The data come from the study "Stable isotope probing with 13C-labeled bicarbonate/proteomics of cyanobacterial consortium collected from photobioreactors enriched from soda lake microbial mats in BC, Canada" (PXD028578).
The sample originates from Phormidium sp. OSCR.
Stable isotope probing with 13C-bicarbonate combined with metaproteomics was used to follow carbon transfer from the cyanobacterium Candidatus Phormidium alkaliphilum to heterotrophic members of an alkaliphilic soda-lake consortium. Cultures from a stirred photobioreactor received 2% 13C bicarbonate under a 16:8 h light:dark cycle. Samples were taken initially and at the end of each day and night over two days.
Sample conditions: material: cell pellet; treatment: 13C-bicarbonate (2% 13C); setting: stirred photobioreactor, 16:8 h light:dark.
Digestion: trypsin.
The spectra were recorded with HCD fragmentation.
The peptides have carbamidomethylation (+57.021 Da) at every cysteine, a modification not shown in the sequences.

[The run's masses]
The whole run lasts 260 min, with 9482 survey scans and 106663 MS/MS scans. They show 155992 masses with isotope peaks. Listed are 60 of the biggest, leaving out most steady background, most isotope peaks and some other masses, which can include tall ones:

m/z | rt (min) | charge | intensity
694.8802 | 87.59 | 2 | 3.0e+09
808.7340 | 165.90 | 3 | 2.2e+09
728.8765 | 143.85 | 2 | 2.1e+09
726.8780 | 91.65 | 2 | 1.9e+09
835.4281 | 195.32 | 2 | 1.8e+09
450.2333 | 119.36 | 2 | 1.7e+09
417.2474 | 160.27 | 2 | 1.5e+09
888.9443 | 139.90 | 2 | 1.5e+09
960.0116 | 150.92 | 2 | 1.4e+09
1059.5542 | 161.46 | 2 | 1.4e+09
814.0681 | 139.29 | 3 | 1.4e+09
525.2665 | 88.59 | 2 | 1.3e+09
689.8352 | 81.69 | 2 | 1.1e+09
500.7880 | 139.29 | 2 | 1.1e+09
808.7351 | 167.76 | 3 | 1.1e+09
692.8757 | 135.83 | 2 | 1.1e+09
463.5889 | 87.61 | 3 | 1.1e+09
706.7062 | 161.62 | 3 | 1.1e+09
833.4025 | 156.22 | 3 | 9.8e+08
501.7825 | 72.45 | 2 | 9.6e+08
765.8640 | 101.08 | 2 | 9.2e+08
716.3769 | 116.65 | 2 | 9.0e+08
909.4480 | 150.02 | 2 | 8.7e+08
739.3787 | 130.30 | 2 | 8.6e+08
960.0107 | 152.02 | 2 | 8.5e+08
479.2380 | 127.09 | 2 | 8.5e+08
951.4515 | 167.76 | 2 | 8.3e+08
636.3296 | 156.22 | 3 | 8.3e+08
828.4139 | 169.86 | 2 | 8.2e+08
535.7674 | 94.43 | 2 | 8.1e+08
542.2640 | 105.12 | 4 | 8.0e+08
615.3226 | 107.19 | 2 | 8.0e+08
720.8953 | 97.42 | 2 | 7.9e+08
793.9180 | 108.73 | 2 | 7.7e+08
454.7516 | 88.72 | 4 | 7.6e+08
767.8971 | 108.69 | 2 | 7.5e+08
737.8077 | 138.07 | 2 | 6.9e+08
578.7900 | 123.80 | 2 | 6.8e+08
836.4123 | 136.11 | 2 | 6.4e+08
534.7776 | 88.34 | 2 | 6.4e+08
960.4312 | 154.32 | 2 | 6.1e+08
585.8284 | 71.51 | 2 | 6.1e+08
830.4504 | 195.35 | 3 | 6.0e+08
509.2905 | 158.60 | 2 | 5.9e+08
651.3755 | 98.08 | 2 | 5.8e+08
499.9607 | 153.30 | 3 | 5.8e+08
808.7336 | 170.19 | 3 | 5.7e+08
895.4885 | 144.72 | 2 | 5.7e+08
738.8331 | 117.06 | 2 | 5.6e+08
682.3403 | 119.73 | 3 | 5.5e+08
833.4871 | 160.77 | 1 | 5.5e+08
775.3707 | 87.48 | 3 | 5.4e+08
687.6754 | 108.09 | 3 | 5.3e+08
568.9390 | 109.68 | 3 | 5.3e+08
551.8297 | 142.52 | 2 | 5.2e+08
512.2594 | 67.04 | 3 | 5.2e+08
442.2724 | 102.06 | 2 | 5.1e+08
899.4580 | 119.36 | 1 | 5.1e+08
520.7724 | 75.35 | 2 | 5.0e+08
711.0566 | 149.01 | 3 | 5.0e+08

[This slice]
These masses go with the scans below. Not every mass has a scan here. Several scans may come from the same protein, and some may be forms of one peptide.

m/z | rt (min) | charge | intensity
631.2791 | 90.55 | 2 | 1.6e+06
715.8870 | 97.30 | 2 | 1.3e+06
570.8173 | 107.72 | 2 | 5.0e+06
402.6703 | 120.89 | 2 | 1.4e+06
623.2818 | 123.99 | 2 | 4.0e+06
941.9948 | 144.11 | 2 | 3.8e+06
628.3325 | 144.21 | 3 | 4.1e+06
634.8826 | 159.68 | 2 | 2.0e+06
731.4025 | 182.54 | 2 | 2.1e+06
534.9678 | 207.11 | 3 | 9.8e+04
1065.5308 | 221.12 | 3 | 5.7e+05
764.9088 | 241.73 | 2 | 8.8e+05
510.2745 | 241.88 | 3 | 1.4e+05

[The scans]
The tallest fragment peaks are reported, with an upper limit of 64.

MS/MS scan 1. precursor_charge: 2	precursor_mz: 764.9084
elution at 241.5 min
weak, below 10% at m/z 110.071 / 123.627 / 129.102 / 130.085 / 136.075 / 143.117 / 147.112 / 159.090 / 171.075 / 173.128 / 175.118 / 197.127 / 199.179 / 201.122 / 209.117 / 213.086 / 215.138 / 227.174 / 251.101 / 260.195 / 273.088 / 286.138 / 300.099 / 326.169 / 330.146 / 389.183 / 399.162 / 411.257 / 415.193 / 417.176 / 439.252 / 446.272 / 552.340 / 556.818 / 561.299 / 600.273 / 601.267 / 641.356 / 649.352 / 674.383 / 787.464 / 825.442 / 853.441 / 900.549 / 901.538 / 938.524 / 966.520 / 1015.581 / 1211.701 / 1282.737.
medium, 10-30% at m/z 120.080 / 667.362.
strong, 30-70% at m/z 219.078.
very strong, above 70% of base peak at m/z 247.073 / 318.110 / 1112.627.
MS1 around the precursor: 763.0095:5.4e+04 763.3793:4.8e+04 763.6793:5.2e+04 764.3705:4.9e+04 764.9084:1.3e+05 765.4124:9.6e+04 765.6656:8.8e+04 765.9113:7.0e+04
Leading candidate: DMAVPDLLLDWLK
ID confidence: confident, 99%
Fragment assignments: 318.110 -> b(3), 247.073 -> b(2), 1112.627 -> y(9), 219.078 -> a(2), 667.362 -> internal PDLLLD, 446.272 -> y(3), 561.299 -> y(4), 900.549 -> y(7), 326.169 -> internal PDL, 213.086 -> internal PD, 674.383 -> y(5), 417.176 -> b(4), 556.818 -> y(9)(2+), 439.252 -> internal PDLL, 129.102 -> y(1)-H2O, 1211.701 -> y(10), 389.183 -> a(4), 787.464 -> y(6), 1015.581 -> y(8), 147.112 -> y(1), 1282.737 -> y(11), 552.340 -> internal PDLLL, 260.195 -> y(2), 159.090 -> imm W, 199.179 -> internal LL-CO, 130.085 -> y(1)-NH3, 300.099 -> b(3)-H2O, 197.127 -> internal VP, 415.193 -> internal LDW, 227.174 -> internal LL

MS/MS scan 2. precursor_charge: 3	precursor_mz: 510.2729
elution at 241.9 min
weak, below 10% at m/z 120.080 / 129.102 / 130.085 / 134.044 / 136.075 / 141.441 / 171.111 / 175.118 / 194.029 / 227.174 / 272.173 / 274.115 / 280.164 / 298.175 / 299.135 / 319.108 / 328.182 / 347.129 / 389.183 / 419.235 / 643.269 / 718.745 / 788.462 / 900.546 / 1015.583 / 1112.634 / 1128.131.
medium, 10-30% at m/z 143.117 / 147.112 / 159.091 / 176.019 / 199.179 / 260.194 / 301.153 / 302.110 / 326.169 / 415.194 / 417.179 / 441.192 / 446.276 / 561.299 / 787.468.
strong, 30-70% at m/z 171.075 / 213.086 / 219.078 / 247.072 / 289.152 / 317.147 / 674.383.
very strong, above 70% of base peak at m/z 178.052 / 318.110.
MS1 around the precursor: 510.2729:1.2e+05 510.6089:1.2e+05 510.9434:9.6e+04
Same neutral mass as scan 1, at another charge and at about the same time. Shared peaks include scan 1's y(2), y(3), y(4), y(5), y(6), y(7), y(8) and y(9).
Leading candidate: DMAVPDLLLDWLK
ID confidence: confident, 99%
Fragment assignments: 318.110 -> b(3), 674.383 -> y(5), 219.078 -> a(2), 213.086 -> internal PD, 247.072 -> b(2), 561.299 -> y(4), 159.091 -> imm W, 326.169 -> internal PDL, 417.179 -> b(4), 446.276 -> y(3), 787.468 -> y(6), 260.194 -> y(2), 147.112 -> y(1), 415.194 -> internal LDW, 143.117 -> internal AV-CO, 199.179 -> internal LL-CO, 302.110 -> internal DW, 129.102 -> y(1)-H2O, 900.546 -> y(7), 1112.634 -> y(9), 389.183 -> a(4), 171.111 -> internal AV, 274.115 -> internal DW-CO, 130.085 -> y(1)-NH3, 227.174 -> internal LL, 1015.583 -> y(8)

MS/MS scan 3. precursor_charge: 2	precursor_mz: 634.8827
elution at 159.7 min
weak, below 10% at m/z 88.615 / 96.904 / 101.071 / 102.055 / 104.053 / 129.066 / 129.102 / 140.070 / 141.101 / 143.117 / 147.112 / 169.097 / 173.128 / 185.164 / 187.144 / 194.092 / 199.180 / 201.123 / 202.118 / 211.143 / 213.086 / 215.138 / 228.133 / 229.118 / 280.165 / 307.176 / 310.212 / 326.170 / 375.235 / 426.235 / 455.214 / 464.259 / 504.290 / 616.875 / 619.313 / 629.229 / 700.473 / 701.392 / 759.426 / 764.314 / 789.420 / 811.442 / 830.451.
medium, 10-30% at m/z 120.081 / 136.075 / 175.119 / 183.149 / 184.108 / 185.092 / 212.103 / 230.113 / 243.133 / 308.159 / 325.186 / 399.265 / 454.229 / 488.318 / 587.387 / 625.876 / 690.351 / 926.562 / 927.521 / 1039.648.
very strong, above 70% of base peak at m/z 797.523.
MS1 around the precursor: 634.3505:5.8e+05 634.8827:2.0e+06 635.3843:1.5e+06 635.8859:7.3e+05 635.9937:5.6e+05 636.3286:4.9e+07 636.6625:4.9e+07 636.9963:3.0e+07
Leading candidate: QTLEPLVISLR
ID confidence: confident, 99%
Fragment assignments: 797.523 -> y(7), 625.876 -> prec-H2O(2+), 1039.648 -> y(9), 175.119 -> y(1), 212.103 -> b(2)-H2O, 488.318 -> y(4), 926.562 -> y(8), 454.229 -> b(4)-H2O, 230.113 -> b(2), 243.133 -> internal LE, 587.387 -> y(5), 183.149 -> internal PL-CO, 325.186 -> b(3)-H2O, 399.265 -> y(7)(2+), 201.123 -> internal IS, 102.055 -> imm E, 215.138 -> internal TL, 211.143 -> internal PL, 375.235 -> y(3), 101.071 -> a(1), 202.118 -> a(2), 213.086 -> b(2)-NH3, 173.128 -> internal IS-CO, 700.473 -> y(6), 310.212 -> internal PLV, 326.170 -> b(3)-NH3, 455.214 -> b(4)-NH3, 187.144 -> internal TL-CO

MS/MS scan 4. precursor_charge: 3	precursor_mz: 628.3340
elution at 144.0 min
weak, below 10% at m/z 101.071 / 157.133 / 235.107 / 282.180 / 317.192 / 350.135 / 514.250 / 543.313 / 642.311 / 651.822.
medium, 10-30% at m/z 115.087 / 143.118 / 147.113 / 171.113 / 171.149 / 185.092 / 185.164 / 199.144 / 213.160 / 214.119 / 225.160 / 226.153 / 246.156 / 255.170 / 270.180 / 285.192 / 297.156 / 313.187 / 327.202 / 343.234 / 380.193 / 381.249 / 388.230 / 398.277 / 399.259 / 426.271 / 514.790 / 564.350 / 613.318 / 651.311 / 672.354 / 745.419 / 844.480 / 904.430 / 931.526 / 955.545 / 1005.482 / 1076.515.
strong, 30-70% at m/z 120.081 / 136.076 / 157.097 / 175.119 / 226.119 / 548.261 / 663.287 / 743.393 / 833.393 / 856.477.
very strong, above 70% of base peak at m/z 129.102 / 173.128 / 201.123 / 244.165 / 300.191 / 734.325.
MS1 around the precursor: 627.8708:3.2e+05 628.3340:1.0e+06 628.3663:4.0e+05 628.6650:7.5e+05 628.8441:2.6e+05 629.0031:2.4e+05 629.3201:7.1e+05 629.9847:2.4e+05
Leading candidate: GVLGVGVPQATAVADCAAAR
ID confidence: confident, 99%
From: IMP dehydrogenase family protein (Osc7112_1952, K9VGQ7, Phormidium nigroviride)
Fragment assignments: 734.325 -> y(7), 129.102 -> a(2), 663.287 -> y(6), 833.393 -> y(8), 548.261 -> y(5), 157.097 -> b(2), 175.119 -> y(1), 327.202 -> b(4), 297.156 -> internal PQA, 398.277 -> a(5), 426.271 -> b(5), 904.430 -> y(9), 270.180 -> b(3), 1076.515 -> y(11), 1005.482 -> y(10), 388.230 -> y(4), 313.187 -> internal GVGV, 214.119 -> internal GVG, 564.350 -> b(7)-H2O, 246.156 -> y(2), 651.311 -> y(13)(2+), 642.311 -> y(13)-H2O(2+), 317.192 -> y(3), 101.071 -> imm Q

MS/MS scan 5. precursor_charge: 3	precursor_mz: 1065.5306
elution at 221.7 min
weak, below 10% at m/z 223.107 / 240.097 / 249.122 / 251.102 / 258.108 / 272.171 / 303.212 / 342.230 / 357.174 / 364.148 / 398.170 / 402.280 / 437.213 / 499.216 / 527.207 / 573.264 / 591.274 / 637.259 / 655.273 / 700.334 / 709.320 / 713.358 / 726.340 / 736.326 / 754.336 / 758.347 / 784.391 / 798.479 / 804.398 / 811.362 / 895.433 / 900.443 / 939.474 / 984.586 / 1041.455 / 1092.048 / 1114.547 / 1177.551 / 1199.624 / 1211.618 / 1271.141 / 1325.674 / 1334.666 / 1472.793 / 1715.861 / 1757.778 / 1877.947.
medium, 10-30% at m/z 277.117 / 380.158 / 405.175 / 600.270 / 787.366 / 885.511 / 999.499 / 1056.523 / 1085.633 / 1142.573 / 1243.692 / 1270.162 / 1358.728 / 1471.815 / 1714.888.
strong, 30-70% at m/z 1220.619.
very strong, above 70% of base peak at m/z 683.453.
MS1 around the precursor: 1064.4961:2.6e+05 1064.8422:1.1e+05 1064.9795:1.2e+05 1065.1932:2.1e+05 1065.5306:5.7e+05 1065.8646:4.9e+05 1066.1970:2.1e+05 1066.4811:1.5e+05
Leading candidate: none found

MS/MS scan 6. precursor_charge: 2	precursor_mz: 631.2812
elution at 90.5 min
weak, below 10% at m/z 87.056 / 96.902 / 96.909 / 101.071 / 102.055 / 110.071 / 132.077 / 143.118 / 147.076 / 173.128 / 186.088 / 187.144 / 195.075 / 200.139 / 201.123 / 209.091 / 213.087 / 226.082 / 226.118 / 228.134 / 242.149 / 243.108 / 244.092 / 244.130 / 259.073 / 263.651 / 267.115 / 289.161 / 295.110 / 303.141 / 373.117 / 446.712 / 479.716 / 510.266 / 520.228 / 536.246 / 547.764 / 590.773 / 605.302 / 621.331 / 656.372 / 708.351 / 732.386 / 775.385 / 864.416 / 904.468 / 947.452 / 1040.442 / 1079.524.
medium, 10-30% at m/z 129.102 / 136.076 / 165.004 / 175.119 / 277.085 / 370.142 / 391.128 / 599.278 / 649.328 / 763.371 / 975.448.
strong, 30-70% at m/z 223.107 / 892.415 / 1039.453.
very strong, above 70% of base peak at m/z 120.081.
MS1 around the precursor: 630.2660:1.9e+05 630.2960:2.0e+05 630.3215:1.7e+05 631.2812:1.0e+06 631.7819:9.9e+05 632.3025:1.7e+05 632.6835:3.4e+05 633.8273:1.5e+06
Leading candidate: YRDTINEM[Oxidation]FG
ID confidence: confident, 98%
Fragment assignments: 120.081 -> imm F, 223.107 -> y(2), 892.415 -> b(7), 1039.453 -> b(8), 763.371 -> b(6), 599.278 -> prec-CH4SO(2+), 649.328 -> b(5), 136.076 -> imm Y, 391.128 -> internal NEM[Oxidation], 975.448 -> b(8)-CH4SO, 370.142 -> y(3), 277.085 -> internal EM[Oxidation], 621.331 -> a(5), 87.056 -> imm N, 267.115 -> internal M[Oxidation]F-CO, 864.416 -> a(7), 226.082 -> internal NE-H2O, 259.073 -> internal EM[Oxidation]-H2O, 446.712 -> b(7)(2+), 536.246 -> b(4), 102.055 -> imm E, 373.117 -> internal NEM[Oxidation]-H2O, 303.141 -> b(2)-NH3, 244.092 -> internal NE, 520.228 -> b(8)(2+), 228.134 -> internal IN, 295.110 -> internal M[Oxidation]F, 200.139 -> internal IN-CO

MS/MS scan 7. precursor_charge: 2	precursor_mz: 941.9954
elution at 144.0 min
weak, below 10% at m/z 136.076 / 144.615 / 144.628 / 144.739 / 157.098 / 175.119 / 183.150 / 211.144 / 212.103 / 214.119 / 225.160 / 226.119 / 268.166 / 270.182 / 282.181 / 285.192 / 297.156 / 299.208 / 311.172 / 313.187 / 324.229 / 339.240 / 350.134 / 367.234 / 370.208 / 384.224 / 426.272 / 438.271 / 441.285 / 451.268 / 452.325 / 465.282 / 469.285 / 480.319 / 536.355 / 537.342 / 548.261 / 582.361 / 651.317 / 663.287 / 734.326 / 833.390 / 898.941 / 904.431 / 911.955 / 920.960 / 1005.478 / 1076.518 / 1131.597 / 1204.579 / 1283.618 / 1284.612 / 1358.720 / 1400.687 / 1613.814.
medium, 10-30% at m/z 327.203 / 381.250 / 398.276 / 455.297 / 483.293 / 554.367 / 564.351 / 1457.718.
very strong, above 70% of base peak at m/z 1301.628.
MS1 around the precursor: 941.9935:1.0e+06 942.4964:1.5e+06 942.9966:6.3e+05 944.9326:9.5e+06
The same neutral mass as scan 4, at another charge and at about the same time. The peaks in common include that scan's y(5), y(6), y(7), y(8), y(9), y(10), y(11) and y(13)(2+).
Leading candidate: GVLGVGVPQATAVADCAAAR
ID confidence: confident, 99%
From: IMP dehydrogenase family protein (Osc7112_1952, K9VGQ7, Phormidium nigroviride)
Fragment assignments: 1301.628 -> y(13), 564.351 -> b(7)-H2O, 1457.718 -> y(15), 554.367 -> a(7), 483.293 -> b(6), 327.203 -> b(4), 398.276 -> a(5), 455.297 -> a(6), 548.261 -> y(5), 651.317 -> y(13)(2+), 426.272 -> b(5), 313.187 -> internal GVGV, 582.361 -> b(7), 734.326 -> y(7), 1005.478 -> y(10), 1076.518 -> y(11), 465.282 -> b(6)-H2O, 214.119 -> internal GVG, 226.119 -> internal PQ, 1400.687 -> y(14), 904.431 -> y(9), 270.182 -> b(3), 175.119 -> y(1), 833.390 -> y(8), 299.208 -> a(4), 1284.612 -> y(13)-NH3, 297.156 -> internal PQA, 157.098 -> b(2), 663.287 -> y(6), 1204.579 -> y(12), 1283.618 -> y(13)-H2O, 1613.814 -> y(17)

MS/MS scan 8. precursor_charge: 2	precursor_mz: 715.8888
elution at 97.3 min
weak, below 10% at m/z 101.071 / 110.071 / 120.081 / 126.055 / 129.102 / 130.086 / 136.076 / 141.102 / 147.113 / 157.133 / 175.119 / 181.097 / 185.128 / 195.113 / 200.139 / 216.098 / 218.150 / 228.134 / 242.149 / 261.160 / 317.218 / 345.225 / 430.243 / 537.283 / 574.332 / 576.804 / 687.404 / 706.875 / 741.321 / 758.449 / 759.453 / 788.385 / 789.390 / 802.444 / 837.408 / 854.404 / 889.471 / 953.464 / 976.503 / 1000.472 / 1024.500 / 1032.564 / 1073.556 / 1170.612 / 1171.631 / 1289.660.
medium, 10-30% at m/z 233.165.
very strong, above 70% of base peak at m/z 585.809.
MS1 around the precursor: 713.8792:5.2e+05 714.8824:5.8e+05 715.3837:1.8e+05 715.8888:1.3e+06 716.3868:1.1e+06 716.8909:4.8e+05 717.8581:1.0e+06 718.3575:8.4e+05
Leading candidate: FIPPSSGGSGGGIVAK
ID confidence: confident, 99%
Fragment assignments: 585.809 -> y(14)(2+), 233.165 -> a(2), 218.150 -> y(2), 1170.612 -> y(14), 129.102 -> y(1)-H2O, 537.283 -> y(13)(2+), 120.081 -> imm F, 1073.556 -> y(13), 147.113 -> y(1), 976.503 -> y(12), 261.160 -> b(2), 706.875 -> prec-H2O(2+), 889.471 -> y(11), 130.086 -> y(1)-NH3, 195.113 -> internal PP, 317.218 -> y(3), 576.804 -> y(14)-H2O(2+), 200.139 -> y(2)-H2O, 228.134 -> internal GGI, 802.444 -> y(10)

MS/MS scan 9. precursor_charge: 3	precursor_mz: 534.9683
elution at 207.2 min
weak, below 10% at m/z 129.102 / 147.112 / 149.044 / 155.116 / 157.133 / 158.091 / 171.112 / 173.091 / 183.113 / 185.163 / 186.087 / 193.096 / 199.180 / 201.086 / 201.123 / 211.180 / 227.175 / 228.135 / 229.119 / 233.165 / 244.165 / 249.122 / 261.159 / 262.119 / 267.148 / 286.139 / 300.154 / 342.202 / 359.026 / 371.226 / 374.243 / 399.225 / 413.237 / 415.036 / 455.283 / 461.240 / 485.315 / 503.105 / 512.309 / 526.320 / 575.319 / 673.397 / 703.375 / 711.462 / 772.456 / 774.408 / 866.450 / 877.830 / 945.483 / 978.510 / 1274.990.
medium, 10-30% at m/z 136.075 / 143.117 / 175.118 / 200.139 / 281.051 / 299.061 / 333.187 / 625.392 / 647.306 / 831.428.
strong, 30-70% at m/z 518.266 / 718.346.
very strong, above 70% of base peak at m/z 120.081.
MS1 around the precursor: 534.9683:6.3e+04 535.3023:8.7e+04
Leading candidate: VADILLFLAEGQGTR
ID confidence: confident, 99%
Fragment assignments: 120.081 -> imm F, 718.346 -> y(7), 518.266 -> y(5), 647.306 -> y(6), 175.118 -> y(1), 831.428 -> y(8), 333.187 -> y(3), 143.117 -> a(2), 625.392 -> b(6), 171.112 -> b(2), 227.175 -> internal IL, 772.456 -> b(7), 286.139 -> b(3), 261.159 -> internal LF, 413.237 -> internal ADIL, 201.123 -> internal DI-CO, 978.510 -> y(9), 233.165 -> internal LF-CO, 342.202 -> internal DIL, 229.119 -> internal DI, 374.243 -> internal LLF, 173.091 -> internal AE-CO, 300.154 -> internal ADI, 186.087 -> internal GQ, 199.180 -> internal IL-CO, 512.309 -> b(5), 201.086 -> internal AE, 371.226 -> a(4), 461.240 -> y(4), 399.225 -> b(4), 455.283 -> internal DILL, 158.091 -> y(1)-NH3

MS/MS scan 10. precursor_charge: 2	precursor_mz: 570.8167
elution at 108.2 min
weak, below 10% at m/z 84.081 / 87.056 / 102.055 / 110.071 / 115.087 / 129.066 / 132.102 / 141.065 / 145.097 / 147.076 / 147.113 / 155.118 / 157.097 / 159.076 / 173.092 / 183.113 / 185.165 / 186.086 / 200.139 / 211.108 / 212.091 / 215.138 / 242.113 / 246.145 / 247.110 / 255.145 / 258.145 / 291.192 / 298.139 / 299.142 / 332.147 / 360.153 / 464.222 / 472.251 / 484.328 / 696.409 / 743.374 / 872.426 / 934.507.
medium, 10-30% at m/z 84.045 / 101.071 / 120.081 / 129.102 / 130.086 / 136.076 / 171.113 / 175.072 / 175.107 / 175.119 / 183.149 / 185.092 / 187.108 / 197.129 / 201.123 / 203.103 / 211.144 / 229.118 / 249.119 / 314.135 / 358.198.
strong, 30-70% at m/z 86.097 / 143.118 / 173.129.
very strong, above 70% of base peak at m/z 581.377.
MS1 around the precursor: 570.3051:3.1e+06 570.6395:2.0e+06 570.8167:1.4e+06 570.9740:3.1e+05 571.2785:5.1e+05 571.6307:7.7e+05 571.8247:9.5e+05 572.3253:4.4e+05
Leading candidate: TTEIDPPLVR
ID confidence: confident, 99%
Fragment assignments: 581.377 -> y(5), 86.097 -> imm L/I, 185.092 -> b(2)-H2O, 84.045 -> imm E-H2O, 314.135 -> b(3)-H2O, 203.103 -> b(2), 175.119 -> y(1), 175.107 -> a(2), 102.055 -> imm E, 291.192 -> y(5)(2+), 332.147 -> b(3), 696.409 -> y(6), 484.328 -> y(4)

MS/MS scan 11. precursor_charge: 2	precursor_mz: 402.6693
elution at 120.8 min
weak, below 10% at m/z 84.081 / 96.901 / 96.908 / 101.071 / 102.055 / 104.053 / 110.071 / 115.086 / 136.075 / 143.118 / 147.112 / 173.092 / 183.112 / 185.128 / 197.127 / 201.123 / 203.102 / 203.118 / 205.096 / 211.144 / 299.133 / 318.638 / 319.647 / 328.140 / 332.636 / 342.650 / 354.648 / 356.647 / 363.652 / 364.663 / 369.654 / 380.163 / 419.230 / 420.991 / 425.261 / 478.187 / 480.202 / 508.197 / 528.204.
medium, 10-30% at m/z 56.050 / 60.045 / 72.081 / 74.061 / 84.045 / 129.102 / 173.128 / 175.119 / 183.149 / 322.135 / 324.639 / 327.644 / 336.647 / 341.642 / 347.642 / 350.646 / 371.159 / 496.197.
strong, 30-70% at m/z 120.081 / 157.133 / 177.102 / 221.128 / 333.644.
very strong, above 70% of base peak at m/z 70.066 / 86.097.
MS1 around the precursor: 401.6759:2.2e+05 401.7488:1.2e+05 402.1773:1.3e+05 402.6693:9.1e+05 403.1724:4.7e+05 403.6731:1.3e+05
Leading candidate: no reliable match

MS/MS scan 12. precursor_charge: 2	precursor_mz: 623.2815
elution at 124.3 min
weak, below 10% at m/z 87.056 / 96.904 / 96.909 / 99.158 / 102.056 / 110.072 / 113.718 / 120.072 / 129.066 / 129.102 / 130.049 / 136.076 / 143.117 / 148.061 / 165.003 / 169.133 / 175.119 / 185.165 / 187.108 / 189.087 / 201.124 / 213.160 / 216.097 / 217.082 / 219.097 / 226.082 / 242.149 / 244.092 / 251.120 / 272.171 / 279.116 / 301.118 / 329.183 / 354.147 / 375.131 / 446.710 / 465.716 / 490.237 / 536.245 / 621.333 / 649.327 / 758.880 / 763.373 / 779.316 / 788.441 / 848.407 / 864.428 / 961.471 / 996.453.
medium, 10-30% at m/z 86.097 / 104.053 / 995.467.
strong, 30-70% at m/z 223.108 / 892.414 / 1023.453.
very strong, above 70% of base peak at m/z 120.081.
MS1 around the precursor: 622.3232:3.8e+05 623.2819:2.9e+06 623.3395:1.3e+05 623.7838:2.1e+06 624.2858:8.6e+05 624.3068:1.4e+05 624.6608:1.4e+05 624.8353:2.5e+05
Against scan 6, this peptide measures about 16.00 Da lighter. Shared peaks include that scan's b(4), b(5), b(6), b(7), b(7)(2+) and y(2). Moved by the same mass: scan 6's b(8) to 1023.453, y(3) to 354.147.
Leading candidate: YRDTINEMFG
ID confidence: confident, 98%
Fragment assignments: 120.081 -> imm F, 892.414 -> b(7), 223.108 -> y(2), 1023.453 -> b(8), 104.053 -> imm M, 86.097 -> imm L/I, 763.373 -> b(6), 136.076 -> imm Y, 649.327 -> b(5), 244.092 -> internal NE, 102.056 -> imm E, 217.082 -> internal DT, 446.710 -> b(7)(2+), 226.082 -> internal NE-H2O, 251.120 -> internal MF-CO, 216.097 -> internal NE-CO, 189.087 -> internal DT-CO, 87.056 -> imm N, 279.116 -> internal MF, 375.131 -> internal NEM, 536.245 -> b(4), 621.333 -> a(5), 329.183 -> internal TIN, 354.147 -> y(3)

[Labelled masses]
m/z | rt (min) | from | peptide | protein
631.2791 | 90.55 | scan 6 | YRDTINEM[Oxidation]FG | -
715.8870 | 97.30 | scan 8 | FIPPSSGGSGGGIVAK | -
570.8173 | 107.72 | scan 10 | TTEIDPPLVR | -
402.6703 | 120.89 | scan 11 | no label | -
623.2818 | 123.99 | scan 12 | YRDTINEMFG | -
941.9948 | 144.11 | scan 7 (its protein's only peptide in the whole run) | GVLGVGVPQATAVADCAAAR | IMP dehydrogenase family protein (K9VGQ7) (rests on one peptide)
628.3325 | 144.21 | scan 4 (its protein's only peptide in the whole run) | GVLGVGVPQATAVADCAAAR | IMP dehydrogenase family protein (K9VGQ7) (rests on one peptide)
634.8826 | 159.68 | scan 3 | QTLEPLVISLR | -
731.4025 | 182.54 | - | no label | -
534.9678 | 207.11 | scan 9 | VADILLFLAEGQGTR | -
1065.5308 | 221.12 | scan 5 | no label | -
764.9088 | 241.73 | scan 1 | DMAVPDLLLDWLK | -
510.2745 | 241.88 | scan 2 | DMAVPDLLLDWLK | -